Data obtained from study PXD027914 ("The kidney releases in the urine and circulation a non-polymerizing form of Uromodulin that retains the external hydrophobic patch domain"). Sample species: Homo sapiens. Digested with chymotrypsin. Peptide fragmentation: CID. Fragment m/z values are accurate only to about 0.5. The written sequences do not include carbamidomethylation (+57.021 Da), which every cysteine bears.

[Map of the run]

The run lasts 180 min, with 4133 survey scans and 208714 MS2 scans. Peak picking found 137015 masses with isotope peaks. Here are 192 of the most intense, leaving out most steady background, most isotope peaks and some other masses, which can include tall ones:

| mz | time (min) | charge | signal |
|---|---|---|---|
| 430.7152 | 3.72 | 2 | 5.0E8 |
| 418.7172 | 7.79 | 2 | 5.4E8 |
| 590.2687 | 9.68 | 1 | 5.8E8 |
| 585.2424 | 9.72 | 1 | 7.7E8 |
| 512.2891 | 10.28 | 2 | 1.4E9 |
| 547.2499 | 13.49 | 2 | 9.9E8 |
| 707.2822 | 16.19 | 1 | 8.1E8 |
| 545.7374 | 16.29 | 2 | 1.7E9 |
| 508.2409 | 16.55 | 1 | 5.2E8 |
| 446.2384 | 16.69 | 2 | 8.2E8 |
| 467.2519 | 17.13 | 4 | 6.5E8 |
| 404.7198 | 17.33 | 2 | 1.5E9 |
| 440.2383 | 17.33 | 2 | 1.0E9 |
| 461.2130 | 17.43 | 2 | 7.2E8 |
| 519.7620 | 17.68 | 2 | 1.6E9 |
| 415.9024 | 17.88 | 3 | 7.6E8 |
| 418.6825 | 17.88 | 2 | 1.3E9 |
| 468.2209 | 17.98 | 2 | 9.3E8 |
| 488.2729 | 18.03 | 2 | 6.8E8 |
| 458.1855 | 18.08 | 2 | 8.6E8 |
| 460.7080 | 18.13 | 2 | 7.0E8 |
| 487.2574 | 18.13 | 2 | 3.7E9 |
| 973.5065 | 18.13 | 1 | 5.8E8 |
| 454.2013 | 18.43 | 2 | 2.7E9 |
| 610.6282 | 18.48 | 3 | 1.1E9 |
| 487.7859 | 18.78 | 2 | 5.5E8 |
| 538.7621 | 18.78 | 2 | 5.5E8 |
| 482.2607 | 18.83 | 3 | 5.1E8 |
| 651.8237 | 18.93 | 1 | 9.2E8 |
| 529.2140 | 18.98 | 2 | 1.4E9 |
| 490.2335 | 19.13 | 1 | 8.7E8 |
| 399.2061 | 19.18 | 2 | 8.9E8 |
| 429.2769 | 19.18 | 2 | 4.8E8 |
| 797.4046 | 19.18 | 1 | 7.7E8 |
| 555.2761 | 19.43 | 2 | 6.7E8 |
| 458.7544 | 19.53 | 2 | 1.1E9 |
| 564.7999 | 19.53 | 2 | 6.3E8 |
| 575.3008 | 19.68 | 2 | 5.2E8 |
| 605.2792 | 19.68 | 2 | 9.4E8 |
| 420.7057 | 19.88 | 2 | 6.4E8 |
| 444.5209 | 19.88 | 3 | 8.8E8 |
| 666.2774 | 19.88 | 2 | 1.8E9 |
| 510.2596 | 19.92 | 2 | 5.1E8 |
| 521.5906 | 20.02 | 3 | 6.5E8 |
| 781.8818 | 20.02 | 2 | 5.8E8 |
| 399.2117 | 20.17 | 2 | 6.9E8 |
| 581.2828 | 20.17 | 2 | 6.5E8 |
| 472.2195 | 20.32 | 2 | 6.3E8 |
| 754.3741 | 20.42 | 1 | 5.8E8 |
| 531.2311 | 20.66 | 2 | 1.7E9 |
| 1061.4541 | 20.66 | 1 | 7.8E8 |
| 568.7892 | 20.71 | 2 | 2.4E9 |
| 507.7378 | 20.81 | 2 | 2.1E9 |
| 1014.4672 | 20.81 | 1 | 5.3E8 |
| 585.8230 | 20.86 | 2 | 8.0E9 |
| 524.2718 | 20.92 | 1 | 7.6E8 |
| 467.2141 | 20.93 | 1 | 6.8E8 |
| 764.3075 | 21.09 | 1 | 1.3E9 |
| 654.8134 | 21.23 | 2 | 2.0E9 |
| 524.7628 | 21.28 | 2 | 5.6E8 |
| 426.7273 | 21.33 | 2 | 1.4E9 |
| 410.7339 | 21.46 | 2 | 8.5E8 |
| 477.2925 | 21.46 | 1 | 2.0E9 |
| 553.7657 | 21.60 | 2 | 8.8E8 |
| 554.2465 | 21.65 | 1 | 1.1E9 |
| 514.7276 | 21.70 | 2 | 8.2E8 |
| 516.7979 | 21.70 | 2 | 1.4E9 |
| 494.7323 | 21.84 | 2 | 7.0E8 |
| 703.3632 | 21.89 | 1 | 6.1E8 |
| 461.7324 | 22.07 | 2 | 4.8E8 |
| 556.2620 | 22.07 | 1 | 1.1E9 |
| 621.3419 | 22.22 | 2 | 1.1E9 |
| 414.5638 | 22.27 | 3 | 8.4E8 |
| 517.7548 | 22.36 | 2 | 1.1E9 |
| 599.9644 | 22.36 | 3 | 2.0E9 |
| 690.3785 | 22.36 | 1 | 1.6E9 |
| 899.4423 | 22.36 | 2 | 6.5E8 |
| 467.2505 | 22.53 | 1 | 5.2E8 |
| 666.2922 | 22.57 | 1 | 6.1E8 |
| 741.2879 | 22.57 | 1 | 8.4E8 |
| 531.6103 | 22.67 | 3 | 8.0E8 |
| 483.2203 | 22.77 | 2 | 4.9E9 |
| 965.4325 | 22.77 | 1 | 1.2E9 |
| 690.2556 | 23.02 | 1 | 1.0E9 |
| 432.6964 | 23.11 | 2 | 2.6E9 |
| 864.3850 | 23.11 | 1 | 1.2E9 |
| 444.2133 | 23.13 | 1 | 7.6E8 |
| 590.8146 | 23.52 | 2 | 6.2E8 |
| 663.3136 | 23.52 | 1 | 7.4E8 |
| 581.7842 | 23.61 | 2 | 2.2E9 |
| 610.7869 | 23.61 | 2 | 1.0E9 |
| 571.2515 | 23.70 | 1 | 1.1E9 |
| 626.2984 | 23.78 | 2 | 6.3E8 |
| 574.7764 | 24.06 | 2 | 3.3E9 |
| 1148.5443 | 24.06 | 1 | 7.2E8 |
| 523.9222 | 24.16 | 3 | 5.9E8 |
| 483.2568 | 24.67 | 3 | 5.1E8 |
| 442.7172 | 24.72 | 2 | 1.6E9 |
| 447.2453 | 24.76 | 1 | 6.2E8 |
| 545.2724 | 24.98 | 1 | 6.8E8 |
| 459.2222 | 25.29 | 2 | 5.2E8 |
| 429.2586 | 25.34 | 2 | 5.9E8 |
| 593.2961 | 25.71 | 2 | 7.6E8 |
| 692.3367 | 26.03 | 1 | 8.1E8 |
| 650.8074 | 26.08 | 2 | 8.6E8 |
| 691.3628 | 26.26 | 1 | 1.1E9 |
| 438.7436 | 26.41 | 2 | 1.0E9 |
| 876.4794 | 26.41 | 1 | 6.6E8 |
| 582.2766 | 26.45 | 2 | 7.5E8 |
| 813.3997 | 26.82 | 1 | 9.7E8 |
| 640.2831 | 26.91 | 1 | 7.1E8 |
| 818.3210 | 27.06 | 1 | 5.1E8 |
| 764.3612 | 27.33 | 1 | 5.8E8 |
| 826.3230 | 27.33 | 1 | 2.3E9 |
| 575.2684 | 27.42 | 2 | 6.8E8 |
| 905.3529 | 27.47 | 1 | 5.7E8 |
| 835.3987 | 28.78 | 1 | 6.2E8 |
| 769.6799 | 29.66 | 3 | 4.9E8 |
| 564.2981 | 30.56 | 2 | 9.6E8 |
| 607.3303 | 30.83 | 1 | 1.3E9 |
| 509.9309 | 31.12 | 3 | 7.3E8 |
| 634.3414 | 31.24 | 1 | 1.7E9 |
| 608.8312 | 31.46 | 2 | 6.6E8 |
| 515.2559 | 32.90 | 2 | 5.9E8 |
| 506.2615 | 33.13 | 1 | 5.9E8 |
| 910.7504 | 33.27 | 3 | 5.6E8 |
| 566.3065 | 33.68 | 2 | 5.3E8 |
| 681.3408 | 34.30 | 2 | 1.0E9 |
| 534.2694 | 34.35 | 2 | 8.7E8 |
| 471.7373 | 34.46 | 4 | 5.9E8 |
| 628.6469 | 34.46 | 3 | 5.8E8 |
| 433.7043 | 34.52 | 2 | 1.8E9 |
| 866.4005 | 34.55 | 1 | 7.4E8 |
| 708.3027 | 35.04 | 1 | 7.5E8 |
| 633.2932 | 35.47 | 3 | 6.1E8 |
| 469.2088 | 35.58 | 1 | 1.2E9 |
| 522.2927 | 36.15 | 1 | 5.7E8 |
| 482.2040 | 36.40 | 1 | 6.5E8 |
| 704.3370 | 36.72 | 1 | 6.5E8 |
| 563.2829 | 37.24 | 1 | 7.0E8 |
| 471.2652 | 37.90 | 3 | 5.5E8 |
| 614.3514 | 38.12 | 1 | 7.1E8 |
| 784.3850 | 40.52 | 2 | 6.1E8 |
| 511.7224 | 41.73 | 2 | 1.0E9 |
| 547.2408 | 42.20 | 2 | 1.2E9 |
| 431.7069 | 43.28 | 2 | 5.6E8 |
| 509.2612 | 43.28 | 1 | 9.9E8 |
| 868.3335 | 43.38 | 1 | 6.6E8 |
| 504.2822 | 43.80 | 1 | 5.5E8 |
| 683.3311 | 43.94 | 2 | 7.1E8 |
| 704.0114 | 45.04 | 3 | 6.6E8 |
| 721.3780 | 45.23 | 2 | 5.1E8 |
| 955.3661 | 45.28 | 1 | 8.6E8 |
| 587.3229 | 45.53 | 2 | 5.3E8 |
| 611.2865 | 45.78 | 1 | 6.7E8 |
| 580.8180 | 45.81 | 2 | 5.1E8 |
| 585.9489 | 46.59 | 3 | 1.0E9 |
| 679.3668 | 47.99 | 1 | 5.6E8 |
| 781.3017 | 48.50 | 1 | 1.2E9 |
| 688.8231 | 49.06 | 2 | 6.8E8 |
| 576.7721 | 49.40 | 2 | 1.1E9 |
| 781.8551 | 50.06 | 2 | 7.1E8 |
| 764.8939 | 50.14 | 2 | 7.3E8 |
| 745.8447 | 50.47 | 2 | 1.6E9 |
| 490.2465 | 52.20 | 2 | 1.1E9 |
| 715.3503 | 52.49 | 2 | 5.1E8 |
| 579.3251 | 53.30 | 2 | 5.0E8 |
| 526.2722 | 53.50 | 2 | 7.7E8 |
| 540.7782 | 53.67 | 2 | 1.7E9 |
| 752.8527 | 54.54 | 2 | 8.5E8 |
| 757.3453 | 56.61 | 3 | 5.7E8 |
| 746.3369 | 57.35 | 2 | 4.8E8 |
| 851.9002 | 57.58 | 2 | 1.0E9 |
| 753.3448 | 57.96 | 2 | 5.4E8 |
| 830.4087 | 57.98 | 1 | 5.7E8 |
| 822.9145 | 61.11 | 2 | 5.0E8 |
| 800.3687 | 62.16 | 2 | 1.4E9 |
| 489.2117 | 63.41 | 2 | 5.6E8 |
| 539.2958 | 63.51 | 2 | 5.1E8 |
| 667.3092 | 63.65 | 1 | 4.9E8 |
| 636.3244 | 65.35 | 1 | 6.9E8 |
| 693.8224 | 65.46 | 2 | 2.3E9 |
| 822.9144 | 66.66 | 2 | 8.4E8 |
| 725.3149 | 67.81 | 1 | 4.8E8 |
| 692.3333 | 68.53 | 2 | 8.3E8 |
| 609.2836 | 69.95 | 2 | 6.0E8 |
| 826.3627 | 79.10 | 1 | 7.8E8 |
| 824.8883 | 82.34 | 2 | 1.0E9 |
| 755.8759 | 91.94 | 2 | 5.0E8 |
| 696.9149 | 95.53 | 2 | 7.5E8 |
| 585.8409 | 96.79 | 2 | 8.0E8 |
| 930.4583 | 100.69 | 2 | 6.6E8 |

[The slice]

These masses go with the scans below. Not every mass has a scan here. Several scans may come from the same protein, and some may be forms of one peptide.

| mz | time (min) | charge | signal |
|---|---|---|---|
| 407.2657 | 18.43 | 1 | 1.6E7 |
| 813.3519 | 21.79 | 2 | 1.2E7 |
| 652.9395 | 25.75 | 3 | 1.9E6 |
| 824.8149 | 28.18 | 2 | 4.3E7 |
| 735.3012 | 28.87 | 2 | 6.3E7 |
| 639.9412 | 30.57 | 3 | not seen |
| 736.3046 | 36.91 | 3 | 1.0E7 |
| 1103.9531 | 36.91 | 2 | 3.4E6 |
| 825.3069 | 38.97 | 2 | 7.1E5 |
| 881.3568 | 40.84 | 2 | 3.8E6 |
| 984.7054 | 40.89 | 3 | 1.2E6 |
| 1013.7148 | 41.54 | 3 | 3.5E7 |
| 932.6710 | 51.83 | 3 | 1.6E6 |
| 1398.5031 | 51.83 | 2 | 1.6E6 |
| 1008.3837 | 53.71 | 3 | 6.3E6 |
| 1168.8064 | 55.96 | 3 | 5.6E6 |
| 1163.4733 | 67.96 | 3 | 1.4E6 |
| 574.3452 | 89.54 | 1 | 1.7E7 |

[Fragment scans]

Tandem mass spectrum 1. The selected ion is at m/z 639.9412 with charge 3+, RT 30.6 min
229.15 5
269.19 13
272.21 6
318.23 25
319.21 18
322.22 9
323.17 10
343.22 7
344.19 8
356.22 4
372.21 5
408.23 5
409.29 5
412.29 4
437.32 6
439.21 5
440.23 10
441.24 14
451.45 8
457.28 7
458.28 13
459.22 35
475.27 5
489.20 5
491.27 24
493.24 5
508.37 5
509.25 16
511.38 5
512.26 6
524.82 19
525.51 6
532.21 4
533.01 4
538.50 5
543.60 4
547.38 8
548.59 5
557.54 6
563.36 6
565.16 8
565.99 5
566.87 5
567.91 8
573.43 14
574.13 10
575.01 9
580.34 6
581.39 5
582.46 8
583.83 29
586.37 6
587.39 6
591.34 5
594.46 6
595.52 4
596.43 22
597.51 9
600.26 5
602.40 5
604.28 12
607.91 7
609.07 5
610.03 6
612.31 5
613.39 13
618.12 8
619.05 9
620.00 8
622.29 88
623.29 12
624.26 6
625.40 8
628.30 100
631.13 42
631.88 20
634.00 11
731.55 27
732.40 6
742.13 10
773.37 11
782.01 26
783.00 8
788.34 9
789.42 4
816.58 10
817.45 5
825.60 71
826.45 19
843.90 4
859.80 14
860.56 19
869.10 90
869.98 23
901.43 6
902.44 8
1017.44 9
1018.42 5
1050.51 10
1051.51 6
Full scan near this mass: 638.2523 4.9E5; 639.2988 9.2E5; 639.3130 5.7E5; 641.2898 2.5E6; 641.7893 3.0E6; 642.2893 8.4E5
Hits:
1. RLNCEDIDECRTSSY (confidence 99%)
From: EGF-containing fibulin-like extracellular matrix protein 1 (EFEMP1, Q12805)
Marked peaks:
869.10: b14 2+
825.60: b13 2+
731.55: b11 2+
782.01: b12 2+
573.43: b9 2+
269.19: y2
613.39: y5
634.00: parent-H2O 3+
773.37: y6
1017.44: y8
788.34: b6
902.44: y7
457.28: y4
901.43: b7
439.21: y4-H2O
1018.42: y8 iso1
789.42: b6 iso1

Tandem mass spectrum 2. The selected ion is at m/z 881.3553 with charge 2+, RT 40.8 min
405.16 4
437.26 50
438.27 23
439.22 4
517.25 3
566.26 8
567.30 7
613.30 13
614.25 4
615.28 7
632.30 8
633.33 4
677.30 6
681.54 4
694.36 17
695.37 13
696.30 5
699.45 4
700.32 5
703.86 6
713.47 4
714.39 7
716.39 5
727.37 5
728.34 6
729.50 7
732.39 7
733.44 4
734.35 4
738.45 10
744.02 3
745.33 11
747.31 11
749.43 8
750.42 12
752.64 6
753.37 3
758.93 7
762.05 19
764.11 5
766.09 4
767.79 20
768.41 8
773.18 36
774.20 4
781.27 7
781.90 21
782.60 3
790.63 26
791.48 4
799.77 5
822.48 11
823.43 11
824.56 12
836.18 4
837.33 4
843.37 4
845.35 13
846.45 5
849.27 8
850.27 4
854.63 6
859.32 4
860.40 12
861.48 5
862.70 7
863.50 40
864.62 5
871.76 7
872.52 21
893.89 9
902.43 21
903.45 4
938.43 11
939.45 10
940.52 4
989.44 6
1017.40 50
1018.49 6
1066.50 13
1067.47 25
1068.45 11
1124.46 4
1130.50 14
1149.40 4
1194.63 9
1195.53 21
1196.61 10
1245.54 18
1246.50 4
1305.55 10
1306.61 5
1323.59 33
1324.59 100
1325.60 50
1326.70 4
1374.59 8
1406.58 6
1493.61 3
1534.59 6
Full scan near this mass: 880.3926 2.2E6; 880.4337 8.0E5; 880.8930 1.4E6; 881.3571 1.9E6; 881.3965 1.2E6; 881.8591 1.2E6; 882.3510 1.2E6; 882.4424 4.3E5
Compared with scan 1, this peptide measures about 156.11 Da lighter. Recurring here: that scan's y5, y6, y7 and y8. Moved by the same mass, divided by the ion's charge: scan 1's b6 to 632.30 (b5 here), b7 to 745.33 (b6 here), b13 2+ to 747.31 (b12 2+ here).
Hits:
1. LNCEDIDECRTSSY (confidence 98%)
From: EGF-containing fibulin-like extracellular matrix protein 1 (EFEMP1, Q12805)
Marked peaks:
1017.40: y8
773.18: y6
872.52: parent-H2O 2+
902.43: y7
767.79: y12 2+
1245.54: y10
1130.50: y9
613.30: y5
860.40: b7
747.31: b12 2+
745.33: b6
1305.55: b10
1374.59: y11
632.30: b5
615.28: b5-NH3
1018.49: y8 iso1
1406.58: b11
989.44: b8
728.34: b6-NH3
1534.59: y12
861.48: b7 iso1
1306.61: b10 iso1
727.37: b6-H2O
774.20: y6 iso1
1246.50: y10 iso1
1149.40: b9
633.33: b5 iso1
843.37: b7-NH3
903.45: y7 iso1
517.25: b4
1493.61: b12

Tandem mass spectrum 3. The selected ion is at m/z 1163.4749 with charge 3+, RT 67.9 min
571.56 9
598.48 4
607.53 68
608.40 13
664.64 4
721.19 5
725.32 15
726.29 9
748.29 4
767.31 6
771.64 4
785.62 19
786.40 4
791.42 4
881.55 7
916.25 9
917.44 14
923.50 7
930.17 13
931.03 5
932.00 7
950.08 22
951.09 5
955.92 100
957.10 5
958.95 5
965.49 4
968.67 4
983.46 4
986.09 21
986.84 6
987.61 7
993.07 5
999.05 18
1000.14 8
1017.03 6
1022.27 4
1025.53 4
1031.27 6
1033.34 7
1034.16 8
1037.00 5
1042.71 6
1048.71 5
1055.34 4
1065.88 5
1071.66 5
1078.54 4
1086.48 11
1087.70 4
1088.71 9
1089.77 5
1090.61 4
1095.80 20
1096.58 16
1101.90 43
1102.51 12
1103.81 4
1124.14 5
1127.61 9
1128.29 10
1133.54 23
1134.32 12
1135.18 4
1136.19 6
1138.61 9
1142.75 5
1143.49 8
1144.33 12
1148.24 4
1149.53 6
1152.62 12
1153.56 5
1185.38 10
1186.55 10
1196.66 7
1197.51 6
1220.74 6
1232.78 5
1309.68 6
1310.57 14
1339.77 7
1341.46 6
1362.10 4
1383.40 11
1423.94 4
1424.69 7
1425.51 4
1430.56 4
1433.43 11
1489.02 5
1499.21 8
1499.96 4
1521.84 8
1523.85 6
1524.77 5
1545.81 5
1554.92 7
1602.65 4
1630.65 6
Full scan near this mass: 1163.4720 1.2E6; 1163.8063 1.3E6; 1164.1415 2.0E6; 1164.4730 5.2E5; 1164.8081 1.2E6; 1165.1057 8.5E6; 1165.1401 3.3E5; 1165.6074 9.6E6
Hits:
1. [-17.0265]-QVVRSRTCQDINECETTNECREDEMCW (confidence 90%)
From: EGF-containing fibulin-like extracellular matrix protein 1 (EFEMP1, Q12805)
Marked peaks:
607.53: b10 2+
1095.80: b26 3+
785.62: b13 2+
917.44: b22 3+
1310.57: b21 2+
930.17: b15 2+
1152.62: b19 2+
1185.38: y8
1138.61: y17 2+
1309.68: b11-NH3

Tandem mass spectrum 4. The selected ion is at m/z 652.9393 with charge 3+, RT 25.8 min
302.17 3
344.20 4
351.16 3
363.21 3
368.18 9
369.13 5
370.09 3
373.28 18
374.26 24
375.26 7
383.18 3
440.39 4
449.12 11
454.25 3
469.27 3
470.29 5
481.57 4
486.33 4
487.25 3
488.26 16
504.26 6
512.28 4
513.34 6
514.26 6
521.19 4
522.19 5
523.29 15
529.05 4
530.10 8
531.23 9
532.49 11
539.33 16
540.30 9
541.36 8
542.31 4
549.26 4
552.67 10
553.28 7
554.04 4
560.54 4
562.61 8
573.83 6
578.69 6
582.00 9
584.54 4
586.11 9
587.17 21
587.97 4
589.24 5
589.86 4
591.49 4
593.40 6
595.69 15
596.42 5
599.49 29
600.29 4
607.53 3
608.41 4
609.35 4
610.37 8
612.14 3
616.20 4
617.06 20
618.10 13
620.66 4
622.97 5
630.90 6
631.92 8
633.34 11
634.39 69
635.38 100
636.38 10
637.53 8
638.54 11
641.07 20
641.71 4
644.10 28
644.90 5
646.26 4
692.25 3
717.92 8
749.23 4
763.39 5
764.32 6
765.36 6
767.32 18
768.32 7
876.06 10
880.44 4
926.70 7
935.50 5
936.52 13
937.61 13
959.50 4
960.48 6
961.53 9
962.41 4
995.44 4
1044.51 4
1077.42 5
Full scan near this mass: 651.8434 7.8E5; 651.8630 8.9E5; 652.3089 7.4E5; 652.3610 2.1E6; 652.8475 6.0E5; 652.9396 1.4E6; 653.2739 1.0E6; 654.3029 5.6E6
Hits:
1. SSDRLNCEDIDECRTS (confidence 99%)
From: EGF-containing fibulin-like extracellular matrix protein 1 (EFEMP1, Q12805)
Marked peaks:
635.38: y5-NH3
767.32: y6
539.33: b9 2+
523.29: y4
595.69: b10 2+
876.06: b14 2+
636.38: y5-NH3 iso1
768.32: y6 iso1
1077.42: b9
880.44: y7
995.44: y8
363.21: y3

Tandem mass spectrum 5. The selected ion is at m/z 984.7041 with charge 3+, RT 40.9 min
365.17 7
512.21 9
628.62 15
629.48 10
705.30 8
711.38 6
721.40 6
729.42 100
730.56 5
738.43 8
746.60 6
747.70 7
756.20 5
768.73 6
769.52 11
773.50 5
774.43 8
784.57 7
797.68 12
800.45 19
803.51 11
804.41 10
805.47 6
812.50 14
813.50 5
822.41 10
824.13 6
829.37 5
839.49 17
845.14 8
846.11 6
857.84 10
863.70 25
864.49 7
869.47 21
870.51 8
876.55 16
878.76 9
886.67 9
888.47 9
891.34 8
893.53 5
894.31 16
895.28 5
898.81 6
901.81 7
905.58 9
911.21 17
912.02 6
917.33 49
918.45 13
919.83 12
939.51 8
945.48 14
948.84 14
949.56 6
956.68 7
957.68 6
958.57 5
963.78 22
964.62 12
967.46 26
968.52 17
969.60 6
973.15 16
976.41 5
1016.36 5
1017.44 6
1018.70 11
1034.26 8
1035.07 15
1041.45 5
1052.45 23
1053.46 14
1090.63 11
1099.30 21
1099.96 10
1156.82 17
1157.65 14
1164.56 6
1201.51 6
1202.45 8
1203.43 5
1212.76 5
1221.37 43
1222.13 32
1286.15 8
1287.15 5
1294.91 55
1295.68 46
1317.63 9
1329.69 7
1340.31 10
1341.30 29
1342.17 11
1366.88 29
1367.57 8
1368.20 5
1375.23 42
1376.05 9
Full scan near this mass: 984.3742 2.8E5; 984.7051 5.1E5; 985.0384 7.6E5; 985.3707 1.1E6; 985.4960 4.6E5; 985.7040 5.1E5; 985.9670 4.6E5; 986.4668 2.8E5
Hits:
1. RTCQDINECETTNECREDEM[+15.9949]CW (confidence 99%)
From: EGF-containing fibulin-like extracellular matrix protein 1 (EFEMP1, Q12805)
Marked peaks:
1294.91: b20 2+
1221.37: b19 2+
1099.30: b17 2+
1156.82: b18 2+
876.55: b14 2+
888.47: b7 or y13 2+
512.21: y3
774.43: b6
365.17: y2
1201.51: y8
1017.44: b8
1041.45: y7
756.20: y5
773.50: y11 2+

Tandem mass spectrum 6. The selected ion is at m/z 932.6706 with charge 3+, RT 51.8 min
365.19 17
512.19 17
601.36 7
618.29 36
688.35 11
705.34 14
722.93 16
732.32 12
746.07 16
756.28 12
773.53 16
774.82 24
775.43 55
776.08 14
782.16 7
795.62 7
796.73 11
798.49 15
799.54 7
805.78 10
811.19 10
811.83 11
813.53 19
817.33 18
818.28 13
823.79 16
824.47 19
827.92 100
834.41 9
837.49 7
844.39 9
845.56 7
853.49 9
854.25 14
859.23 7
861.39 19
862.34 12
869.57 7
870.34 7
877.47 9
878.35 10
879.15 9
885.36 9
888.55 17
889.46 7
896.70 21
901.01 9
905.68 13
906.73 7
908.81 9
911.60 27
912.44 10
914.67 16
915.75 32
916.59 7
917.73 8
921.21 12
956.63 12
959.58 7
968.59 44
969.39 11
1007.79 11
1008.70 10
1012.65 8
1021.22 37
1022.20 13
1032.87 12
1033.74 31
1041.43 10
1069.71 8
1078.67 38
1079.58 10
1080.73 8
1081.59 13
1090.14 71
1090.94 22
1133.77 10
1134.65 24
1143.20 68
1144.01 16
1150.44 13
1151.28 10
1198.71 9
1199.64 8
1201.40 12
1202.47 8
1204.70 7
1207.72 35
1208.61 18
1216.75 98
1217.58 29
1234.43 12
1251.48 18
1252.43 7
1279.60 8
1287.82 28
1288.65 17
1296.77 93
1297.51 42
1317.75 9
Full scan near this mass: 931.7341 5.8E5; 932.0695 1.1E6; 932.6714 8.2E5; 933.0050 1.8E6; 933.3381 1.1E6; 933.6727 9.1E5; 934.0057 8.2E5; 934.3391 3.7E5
Compared with scan 5, the neutral mass is about 156.10 Da lighter. Recurring here: that scan's y2, y3, y5, y7, y8 and y11 2+. Moved by the same mass, divided by the ion's charge: scan 5's b6 to 618.29 (b5 here), b8 to 861.39 (b7 here), b14 2+ to 798.49 (b13 2+ here), b18 2+ to 1078.67 (b17 2+ here), b19 2+ to 1143.20 (b18 2+ here).
Hits:
1. TCQDINECETTNECREDEM[+15.9949]CW (confidence 99%)
From: EGF-containing fibulin-like extracellular matrix protein 1 (EFEMP1, Q12805)
Marked peaks:
1216.75: b19 2+
1296.77: b20 2+
1090.14: y16 2+
1143.20: b18 2+
968.59: y14 2+
1078.67: b17 2+
1021.22: b16 2+ or b8
618.29: b5
1207.72: b19-H2O 2+
861.39: b7
1251.48: b10
512.19: y3
365.19: y2
888.55: y13 2+
823.79: y12 2+
722.93: y10 2+
773.53: y11 2+
798.49: b13 2+
1150.44: b9
956.63: b15 2+
756.28: y5
732.32: b6
1032.87: y15 2+
1201.40: y8
862.34: b7 iso1
878.35: b14 2+
1041.43: y7
1151.28: b9 iso1
885.36: y6
1202.47: y8 iso1
959.58: y14-H2O 2+
1252.43: b10 iso1
869.57: b14-H2O 2+

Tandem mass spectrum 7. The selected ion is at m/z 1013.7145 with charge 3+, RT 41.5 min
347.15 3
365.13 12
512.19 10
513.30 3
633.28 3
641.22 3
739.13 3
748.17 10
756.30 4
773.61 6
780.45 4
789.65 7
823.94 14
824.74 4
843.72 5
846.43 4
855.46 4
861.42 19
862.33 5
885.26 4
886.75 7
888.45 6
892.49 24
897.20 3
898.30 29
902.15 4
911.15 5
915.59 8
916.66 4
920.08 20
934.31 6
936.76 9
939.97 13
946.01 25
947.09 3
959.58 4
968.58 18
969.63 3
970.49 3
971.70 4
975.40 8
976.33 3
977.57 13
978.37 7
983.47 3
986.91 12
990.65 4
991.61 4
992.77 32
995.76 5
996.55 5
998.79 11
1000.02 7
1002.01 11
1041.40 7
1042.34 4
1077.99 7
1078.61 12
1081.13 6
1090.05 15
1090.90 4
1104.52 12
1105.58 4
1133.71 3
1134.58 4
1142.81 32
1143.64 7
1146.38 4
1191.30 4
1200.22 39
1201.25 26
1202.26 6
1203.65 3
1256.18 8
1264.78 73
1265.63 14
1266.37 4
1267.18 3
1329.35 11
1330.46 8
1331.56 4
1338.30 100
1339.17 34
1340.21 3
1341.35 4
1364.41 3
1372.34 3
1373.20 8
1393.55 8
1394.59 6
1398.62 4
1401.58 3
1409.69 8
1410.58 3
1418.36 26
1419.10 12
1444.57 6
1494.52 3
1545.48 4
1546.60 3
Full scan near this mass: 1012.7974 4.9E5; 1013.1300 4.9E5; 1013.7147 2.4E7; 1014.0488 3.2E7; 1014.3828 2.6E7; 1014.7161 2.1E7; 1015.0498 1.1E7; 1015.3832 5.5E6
Against scan 5, this peptide measures about 87.03 Da heavier. The peaks in common include that scan's y2, y3, y5 and y7. Shifted by that mass, divided by the ion's charge: that scan's b6 to 861.42 (b7 here), b8 to 1104.52 (b9 here), b14 2+ to 920.08 (b15 2+ here), b17 2+ to 1142.81 (b18 2+ here), b18 2+ to 1200.22 (b19 2+ here).
Hits:
1. SRTCQDINECETTNECREDEM[+15.9949]CW (confidence 99%)
From: EGF-containing fibulin-like extracellular matrix protein 1 (EFEMP1, Q12805)
Marked peaks:
1338.30: b21 2+
1264.78: b20 2+
1200.22: b19 2+
1142.81: b18 2+
1418.36: b22 2+
946.01: b22 3+
892.49: b21 3+
920.08: b15 2+
861.42: b7
968.58: y14 2+
1090.05: y16 2+
823.94: y12 2+
1104.52: b9
365.13: y2
512.19: y3
1393.55: b11
975.40: b8
1077.99: b17 2+
1041.40: y7
1444.57: y10
888.45: y13 2+
1394.59: b11 iso1
862.33: b7 iso1
1398.62: y21 2+
1545.48: y11
1105.58: b9 iso1
756.30: y5
885.26: y6
855.46: b14 2+
1042.34: y7 iso1
976.33: b8 iso1
1494.52: b12
513.30: y3 iso1
641.22: y4
633.28: b5
1546.60: y11 iso1
347.15: y2-H2O

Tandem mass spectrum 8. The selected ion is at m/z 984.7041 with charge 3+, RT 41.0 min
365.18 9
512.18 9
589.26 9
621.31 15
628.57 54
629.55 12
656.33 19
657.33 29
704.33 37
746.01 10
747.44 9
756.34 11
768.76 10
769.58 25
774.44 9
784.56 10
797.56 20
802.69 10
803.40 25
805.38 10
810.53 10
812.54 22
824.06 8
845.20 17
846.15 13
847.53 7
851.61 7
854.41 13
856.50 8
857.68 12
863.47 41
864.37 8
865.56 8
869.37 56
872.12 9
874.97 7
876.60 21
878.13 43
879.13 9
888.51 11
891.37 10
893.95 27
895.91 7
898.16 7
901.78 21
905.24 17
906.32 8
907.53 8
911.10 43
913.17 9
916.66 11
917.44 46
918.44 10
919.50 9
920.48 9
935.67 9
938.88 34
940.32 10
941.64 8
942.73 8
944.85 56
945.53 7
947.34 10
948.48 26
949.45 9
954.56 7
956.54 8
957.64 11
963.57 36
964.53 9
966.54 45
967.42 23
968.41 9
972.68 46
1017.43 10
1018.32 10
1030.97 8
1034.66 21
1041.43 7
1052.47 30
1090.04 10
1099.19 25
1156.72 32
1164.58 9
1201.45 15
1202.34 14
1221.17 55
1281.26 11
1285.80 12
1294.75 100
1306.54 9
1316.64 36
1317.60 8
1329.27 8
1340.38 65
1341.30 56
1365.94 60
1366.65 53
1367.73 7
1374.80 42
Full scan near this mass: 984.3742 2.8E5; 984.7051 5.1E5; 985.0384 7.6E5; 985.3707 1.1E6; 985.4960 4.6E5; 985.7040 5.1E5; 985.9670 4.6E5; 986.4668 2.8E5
Same precursor as scan 5 and at about the same time. Shared peaks include scan 5's b17 2+, b18 2+, b19 2+, b20 2+, y2, y3, y7 and y8.
Hits:
1. RTCQDINECETTNECREDEM[+15.9949]CW (confidence 99%)
From: EGF-containing fibulin-like extracellular matrix protein 1 (EFEMP1, Q12805)
Marked peaks:
1294.75: b20 2+
1221.17: b19 2+
1374.80: b21 2+
863.47: b20 3+
704.33: b11 2+
1156.72: b18 2+
1099.19: b17 2+
876.60: b14 2+
1034.66: b16 2+
1201.45: y8
1202.34: y8 iso1
756.34: y5 or b6-H2O
888.51: y13 2+ or b7
1017.43: b8
1090.04: y16 2+ or b17-H2O 2+
365.18: y2
774.44: b6
512.18: y3
1306.54: b10
589.26: b9 2+
956.54: b15 2+
824.06: y12 2+
1041.43: y7

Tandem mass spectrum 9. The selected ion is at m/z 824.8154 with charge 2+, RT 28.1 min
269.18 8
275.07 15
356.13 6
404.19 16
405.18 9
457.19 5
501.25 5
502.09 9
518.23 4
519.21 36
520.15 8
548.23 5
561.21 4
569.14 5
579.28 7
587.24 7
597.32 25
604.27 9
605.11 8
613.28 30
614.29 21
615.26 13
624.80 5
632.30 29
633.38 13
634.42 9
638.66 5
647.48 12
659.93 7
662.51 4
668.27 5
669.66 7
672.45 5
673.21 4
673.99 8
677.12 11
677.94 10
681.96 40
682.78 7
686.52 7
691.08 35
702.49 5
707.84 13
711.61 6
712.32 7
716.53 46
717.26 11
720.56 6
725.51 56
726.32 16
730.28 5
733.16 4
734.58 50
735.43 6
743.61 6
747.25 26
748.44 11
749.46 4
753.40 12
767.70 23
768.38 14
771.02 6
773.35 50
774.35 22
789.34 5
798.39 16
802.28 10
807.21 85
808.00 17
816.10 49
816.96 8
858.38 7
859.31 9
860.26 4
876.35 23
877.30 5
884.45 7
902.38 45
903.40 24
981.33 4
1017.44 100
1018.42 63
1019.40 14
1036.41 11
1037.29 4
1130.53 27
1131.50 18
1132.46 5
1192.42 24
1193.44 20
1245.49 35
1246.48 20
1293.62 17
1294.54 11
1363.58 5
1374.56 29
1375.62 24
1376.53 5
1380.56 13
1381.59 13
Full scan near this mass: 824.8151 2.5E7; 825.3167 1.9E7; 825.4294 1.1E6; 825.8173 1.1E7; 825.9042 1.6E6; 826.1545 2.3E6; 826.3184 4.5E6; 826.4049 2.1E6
Relative to scan 2, the neutral mass is about 113.08 Da lighter. Recurring here: that scan's y5, y6, y7, y8, y9, y10 and y11. Shifted by that mass: scan 2's b4 to 404.19 (b3 here), b5 to 519.21 (b4 here), b6 to 632.30 (b5 here), b7 to 747.25 (b6 here), b8 to 876.35 (b7 here).
Hits:
1. NCEDIDECRTSSY (confidence 99%)
From: EGF-containing fibulin-like extracellular matrix protein 1 (EFEMP1, Q12805)
Marked peaks:
1017.44: y8
1018.42: y8 iso1
773.35: y6
734.58: b12 2+
816.10: parent-H2O 2+
902.38: y7
519.21: b4
1245.49: y10
613.28: y5
632.30: b5
1374.56: y11
1130.53: y9
747.25: b6
1192.42: b9
1375.62: y11 iso1
903.40: y7 iso1
876.35: b7
774.35: y6 iso1
1193.44: b9 iso1
1246.48: y10 iso1
1131.50: y9 iso1
1293.62: b10
404.19: b3
275.07: b2
633.38: b5 iso1
1381.59: b11 iso1
1380.56: b11
647.48: b10 2+
1294.54: b10 iso1
748.44: b6 iso1
1036.41: b8
604.27: a5
502.09: b4-NH3
859.31: b7-NH3
520.15: b4 iso1
269.18: y2
858.38: b7-H2O
884.45: y7-H2O
356.13: y3
501.25: b4-H2O
457.19: y4
877.30: b7 iso1
730.28: b6-NH3
1363.58: b11-NH3
1037.29: b8 iso1
860.26: b7-NH3 iso1

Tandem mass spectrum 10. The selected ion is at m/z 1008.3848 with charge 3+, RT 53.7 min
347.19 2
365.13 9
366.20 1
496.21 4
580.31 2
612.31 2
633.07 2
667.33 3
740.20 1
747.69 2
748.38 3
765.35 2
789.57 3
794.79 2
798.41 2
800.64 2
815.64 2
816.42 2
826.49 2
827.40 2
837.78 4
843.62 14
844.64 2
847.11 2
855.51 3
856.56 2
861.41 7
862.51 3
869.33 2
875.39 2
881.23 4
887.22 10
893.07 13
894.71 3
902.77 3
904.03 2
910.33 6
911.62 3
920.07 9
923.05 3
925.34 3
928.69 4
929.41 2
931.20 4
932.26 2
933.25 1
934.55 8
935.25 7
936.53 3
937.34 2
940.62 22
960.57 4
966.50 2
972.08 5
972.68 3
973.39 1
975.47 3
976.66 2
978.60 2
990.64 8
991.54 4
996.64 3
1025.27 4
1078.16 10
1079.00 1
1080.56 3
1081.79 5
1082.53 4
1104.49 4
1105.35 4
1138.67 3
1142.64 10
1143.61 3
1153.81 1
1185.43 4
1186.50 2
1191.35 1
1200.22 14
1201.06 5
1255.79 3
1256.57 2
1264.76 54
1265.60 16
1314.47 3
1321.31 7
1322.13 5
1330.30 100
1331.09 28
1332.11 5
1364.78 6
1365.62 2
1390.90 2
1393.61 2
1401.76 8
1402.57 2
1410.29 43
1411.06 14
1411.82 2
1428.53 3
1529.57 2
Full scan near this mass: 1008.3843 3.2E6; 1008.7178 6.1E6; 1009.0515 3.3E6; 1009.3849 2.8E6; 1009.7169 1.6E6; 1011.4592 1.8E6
Against scan 7, the neutral mass is about 15.99 Da lighter. Recurring here: that scan's b11, b14 2+, b15 2+, b17 2+, b18 2+, b19 2+, b20 2+ and y2. Shifted by that mass, divided by the ion's charge: scan 7's b21 2+ to 1330.30, b21 3+ to 887.22, b22 2+ to 1410.29, b22 3+ to 940.62, y3 to 496.21.
Hits:
1. SRTCQDINECETTNECREDEMCW (confidence 99%)
From: EGF-containing fibulin-like extracellular matrix protein 1 (EFEMP1, Q12805)
Marked peaks:
1330.30: b21 2+
1264.76: b20 2+
1410.29: b22 2+
940.62: b22 3+
1200.22: b19 2+
843.62: b20 3+
887.22: b21 3+
1142.64: b18 2+
1078.16: b17 2+
920.07: b15 2+
365.13: y2
934.55: b22-H2O 3+
861.41: b7
1185.43: y8
496.21: y3
1104.49: b9
960.57: y14 2+
748.38: b6
1314.47: y9
975.47: b8
855.51: b14 2+
1138.67: y17 2+
862.51: b7 iso1
1428.53: y10
1393.61: b11
1186.50: y8 iso1
798.41: b13 2+
976.66: b8 iso1
1529.57: y11
366.20: y2 iso1

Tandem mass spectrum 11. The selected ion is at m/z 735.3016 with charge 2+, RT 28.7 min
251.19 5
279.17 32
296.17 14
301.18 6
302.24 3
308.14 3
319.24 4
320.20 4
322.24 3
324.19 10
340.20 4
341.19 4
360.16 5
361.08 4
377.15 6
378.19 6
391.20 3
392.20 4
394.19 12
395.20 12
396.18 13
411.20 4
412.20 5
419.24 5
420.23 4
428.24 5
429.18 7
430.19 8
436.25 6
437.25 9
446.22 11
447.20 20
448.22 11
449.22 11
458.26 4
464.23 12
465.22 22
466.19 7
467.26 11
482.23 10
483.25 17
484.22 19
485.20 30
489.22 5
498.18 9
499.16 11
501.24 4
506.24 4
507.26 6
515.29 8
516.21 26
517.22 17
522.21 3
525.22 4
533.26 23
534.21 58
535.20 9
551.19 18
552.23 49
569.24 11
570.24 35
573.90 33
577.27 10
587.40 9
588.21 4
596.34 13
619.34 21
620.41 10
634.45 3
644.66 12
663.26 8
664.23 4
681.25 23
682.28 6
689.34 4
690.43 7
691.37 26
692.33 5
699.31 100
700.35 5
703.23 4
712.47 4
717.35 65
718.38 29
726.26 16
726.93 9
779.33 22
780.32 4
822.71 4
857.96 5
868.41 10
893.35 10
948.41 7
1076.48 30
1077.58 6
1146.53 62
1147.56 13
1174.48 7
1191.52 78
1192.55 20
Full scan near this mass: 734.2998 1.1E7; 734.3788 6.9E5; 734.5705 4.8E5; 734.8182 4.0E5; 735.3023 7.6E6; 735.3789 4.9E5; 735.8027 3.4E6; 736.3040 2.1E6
Hits:
1. CYPRNPCQDPY (confidence 99%)
From: EGF-containing fibulin-like extracellular matrix protein 1 (EFEMP1, Q12805)
Marked peaks:
1191.52: b9
1146.53: y9
573.90: y9 2+
279.17: y2
1076.48: b8
691.37: b5
779.33: y6
1192.55: b9 iso1
726.26: parent-H2O 2+
296.17: a2
1147.56: y9 iso1
394.19: y3
577.27: b4
324.19: b2
893.35: y7
1174.48: b9-NH3
948.41: b7
1077.58: b8 iso1
692.33: b5 iso1
780.32: y6 iso1
525.22: y8 2+
522.21: y4

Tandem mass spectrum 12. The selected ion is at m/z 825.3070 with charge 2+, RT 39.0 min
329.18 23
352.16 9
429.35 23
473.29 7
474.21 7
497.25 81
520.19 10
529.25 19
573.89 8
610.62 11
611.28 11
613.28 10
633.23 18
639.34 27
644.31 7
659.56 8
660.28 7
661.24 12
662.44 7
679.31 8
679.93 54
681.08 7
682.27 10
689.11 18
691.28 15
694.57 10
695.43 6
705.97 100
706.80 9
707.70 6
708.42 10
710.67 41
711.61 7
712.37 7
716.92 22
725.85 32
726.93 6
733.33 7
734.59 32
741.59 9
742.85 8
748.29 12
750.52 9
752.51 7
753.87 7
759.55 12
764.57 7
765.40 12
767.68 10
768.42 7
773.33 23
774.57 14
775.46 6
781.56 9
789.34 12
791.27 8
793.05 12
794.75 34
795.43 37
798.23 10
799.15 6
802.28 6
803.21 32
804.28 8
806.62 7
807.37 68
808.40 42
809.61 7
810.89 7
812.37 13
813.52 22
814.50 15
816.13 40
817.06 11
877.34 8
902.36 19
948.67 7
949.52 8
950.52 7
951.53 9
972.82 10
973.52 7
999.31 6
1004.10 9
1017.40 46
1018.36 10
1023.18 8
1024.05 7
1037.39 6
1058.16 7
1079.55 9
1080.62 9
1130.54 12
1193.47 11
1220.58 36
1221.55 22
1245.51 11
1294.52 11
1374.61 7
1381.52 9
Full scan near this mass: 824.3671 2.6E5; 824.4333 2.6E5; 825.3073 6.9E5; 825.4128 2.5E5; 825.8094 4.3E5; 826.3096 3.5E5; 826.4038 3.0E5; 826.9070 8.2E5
Against scan 9, the neutral mass is about 0.98 Da heavier. Recurring here: scan 9's y5, y6, y7, y8, y9, y10 and y11.
Hits:
1. N[+0.9840]CEDIDECRTSSY (confidence 99%)
From: EGF-containing fibulin-like extracellular matrix protein 1 (EFEMP1, Q12805)
Marked peaks:
1017.40: y8
816.13: parent-H2O 2+
773.33: y6
902.36: y7
633.23: b5
748.29: b6
1130.54: y9
1193.47: b9
1294.52: b10
1245.51: y10
613.28: y5
1018.36: y8 iso1
520.19: b4
1381.52: b11
877.34: b7
1374.61: y11
1037.39: b8
999.31: y8-H2O

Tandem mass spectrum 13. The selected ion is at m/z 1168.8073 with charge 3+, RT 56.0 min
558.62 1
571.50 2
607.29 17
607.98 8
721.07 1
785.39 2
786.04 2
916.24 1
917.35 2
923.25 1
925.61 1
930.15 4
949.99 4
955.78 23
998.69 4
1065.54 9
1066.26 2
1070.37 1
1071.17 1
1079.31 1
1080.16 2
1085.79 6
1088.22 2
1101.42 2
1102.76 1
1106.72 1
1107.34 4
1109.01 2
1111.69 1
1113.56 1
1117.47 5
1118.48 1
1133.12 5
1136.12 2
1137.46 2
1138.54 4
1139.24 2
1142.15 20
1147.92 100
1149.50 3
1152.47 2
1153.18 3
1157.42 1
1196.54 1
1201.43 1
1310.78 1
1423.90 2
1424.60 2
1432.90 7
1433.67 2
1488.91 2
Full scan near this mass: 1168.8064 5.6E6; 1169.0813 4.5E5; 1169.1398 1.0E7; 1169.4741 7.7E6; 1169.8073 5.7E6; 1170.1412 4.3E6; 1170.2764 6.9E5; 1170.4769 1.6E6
Against scan 3, the neutral mass is about 16.00 Da heavier. The peaks in common include that scan's b10 2+, b13 2+ and b15 2+.
Hits:
1. [-17.0265]-QVVRSRTCQDINECETTNECREDEM[+15.9949]CW (confidence 90%)
From: EGF-containing fibulin-like extracellular matrix protein 1 (EFEMP1, Q12805)
Marked peaks:
955.78: b23 3+
607.29: b10 2+
1432.90: b23 2+
930.15: b15 2+
998.69: b24 3+
785.39: b13 2+

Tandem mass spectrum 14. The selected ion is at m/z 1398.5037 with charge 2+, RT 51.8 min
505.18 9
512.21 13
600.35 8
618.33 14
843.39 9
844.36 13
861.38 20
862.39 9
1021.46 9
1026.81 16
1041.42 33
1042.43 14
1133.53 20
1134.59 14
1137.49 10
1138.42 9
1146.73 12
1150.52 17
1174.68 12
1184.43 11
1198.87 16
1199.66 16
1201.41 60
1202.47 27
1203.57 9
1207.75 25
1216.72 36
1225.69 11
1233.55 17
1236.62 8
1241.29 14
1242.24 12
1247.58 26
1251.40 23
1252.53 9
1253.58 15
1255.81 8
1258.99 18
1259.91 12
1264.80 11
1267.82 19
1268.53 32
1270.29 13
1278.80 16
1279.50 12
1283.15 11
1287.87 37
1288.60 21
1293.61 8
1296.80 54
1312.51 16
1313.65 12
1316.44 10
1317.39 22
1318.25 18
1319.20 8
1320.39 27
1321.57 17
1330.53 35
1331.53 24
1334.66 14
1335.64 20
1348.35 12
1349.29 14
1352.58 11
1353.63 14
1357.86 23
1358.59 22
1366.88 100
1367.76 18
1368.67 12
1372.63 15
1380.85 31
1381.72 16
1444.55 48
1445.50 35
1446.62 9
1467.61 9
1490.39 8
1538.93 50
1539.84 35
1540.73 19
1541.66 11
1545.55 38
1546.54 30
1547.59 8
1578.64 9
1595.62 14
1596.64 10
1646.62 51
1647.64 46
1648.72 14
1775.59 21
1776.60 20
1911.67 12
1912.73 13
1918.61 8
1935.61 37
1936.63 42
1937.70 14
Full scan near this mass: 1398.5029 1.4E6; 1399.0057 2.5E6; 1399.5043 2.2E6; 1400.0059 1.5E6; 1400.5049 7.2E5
Same neutral mass as scan 6, in a different charge state and at about the same time. Shared peaks include that scan's b5, b7, b9, b10, b19 2+, y3, y7 and y8.
Hits:
1. TCQDINECETTNECREDEM[+15.9949]CW (confidence 99%)
From: EGF-containing fibulin-like extracellular matrix protein 1 (EFEMP1, Q12805)
Marked peaks:
1201.41: y8
1646.62: y12
1444.55: y10
1647.64: y12 iso1
1936.63: y14 iso1
1545.55: y11
1935.61: y14
1216.72: b19 2+
1330.53: y9
1445.50: y10 iso1
1041.42: y7
1546.54: y11 iso1
1202.47: y8 iso1
1331.53: y9 iso1
1251.40: b10
1775.59: y13
1776.60: y13 iso1
861.38: b7
1150.52: b9
1233.55: b10-H2O
1042.43: y7 iso1
1595.62: b13
618.33: b5
1912.73: b15 iso1
844.36: b7-NH3
512.21: y3
1911.67: b15
1184.43: y8-NH3
1352.58: b11
1596.64: b13 iso1
862.39: b7 iso1
1021.46: b8
1578.64: b13-NH3
505.18: b4
1252.53: b10 iso1
843.39: b7-H2O
600.35: b5-H2O
1918.61: y14-NH3

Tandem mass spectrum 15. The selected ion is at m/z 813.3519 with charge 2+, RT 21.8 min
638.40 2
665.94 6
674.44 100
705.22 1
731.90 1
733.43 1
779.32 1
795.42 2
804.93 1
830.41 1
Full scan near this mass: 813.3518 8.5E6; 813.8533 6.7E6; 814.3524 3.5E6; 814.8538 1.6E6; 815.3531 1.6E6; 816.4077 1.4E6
Hits:
1. RCYPRNPCQDPY (confidence 90%)
From: EGF-containing fibulin-like extracellular matrix protein 1 (EFEMP1, Q12805)
Marked peaks:
674.44: b10 2+

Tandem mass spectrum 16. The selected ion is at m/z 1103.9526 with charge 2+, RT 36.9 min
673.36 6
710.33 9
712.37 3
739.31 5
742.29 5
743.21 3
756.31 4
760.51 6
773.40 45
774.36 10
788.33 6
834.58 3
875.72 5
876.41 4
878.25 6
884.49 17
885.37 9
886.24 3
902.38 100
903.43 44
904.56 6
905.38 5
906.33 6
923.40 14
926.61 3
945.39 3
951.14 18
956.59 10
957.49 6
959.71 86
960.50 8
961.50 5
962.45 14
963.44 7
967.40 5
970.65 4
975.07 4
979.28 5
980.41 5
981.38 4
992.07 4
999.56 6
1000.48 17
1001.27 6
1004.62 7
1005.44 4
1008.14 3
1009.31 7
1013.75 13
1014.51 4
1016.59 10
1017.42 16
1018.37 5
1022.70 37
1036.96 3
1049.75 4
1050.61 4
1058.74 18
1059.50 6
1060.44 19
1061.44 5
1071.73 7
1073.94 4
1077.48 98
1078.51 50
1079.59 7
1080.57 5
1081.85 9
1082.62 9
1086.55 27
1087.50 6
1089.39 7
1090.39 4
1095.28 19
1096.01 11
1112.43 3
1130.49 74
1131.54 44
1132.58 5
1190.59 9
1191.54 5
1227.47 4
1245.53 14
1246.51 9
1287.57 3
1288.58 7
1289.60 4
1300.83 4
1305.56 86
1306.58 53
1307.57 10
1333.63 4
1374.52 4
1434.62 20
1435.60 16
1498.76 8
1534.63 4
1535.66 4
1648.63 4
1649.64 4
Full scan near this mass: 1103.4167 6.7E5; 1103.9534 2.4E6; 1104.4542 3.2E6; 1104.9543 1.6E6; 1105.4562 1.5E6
Compared with scan 4, this peptide measures about 250.09 Da heavier. Shared peaks include that scan's b9. Moved by the same mass: scan 4's y4 to 773.40 (y6 here), y6 to 1017.42 (y8 here), y7 to 1130.49 (y9 here), y8 to 1245.53 (y10 here).
Hits:
1. SSDRLNCEDIDECRTSSY (confidence 99%)
From: EGF-containing fibulin-like extracellular matrix protein 1 (EFEMP1, Q12805)
Marked peaks:
902.38: y7
1077.48: b9
959.71: y15 2+
1305.56: b11
1130.49: y9
1306.58: b11 iso1
1078.51: b9 iso1
773.40: y6
903.43: y7 iso1
1131.54: y9 iso1
1434.62: b12
1095.28: parent-H2O 2+
1060.44: b9-NH3 or y17 2+
1000.48: y8-NH3
1435.60: b12 iso1
1017.42: y8
1245.53: y10
962.45: b8
774.36: y6 iso1
1246.51: y10 iso1
1190.59: b10
963.44: b8 iso1
1288.58: b11-NH3
673.36: b6
1191.54: b10 iso1
1018.37: y8 iso1
1374.52: y11
1648.63: y13
1289.60: b11-NH3 iso1
1649.64: y13 iso1
1534.63: y12
1227.47: y10-H2O
756.31: y6-NH3
1535.66: y12 iso1
1287.57: b11-H2O
1112.43: y9-H2O
945.39: b8-NH3

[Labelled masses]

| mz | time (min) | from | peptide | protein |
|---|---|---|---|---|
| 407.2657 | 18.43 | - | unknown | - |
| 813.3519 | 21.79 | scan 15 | RCYPRNPCQDPY | EFEMP1 |
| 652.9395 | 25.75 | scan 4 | SSDRLNCEDIDECRTS | EFEMP1 |
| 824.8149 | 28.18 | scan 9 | NCEDIDECRTSSY | EFEMP1 |
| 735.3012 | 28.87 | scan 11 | CYPRNPCQDPY | EFEMP1 |
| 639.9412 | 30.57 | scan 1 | RLNCEDIDECRTSSY | EFEMP1 |
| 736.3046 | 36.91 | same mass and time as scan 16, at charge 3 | SSDRLNCEDIDECRTSSY | EFEMP1 |
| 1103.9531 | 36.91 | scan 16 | SSDRLNCEDIDECRTSSY | EFEMP1 |
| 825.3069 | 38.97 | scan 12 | N[+0.9840]CEDIDECRTSSY | EFEMP1 |
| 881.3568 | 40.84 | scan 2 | LNCEDIDECRTSSY | EFEMP1 |
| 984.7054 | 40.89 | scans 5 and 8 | RTCQDINECETTNECREDEM[+15.9949]CW | EFEMP1 |
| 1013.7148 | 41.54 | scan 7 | SRTCQDINECETTNECREDEM[+15.9949]CW | EFEMP1 |
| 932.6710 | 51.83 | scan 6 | TCQDINECETTNECREDEM[+15.9949]CW | EFEMP1 |
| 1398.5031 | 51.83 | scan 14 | TCQDINECETTNECREDEM[+15.9949]CW | EFEMP1 |
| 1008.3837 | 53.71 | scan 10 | SRTCQDINECETTNECREDEMCW | EFEMP1 |
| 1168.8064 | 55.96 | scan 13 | [-17.0265]-QVVRSRTCQDINECETTNECREDEM[+15.9949]CW | EFEMP1 |
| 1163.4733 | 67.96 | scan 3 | [-17.0265]-QVVRSRTCQDINECETTNECREDEMCW | EFEMP1 |
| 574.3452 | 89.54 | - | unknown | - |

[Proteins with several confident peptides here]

- Scans 1, 2, 3, 4, 5, 6, 7, 8, 9, 10, 11, 12, 13, 14, 15 and 16: 11 peptides of EGF-containing fibulin-like extracellular matrix protein 1 (EFEMP1, Q12805). These scans cover residues 286-303, 325-351 and 358-369 of its 493 residues.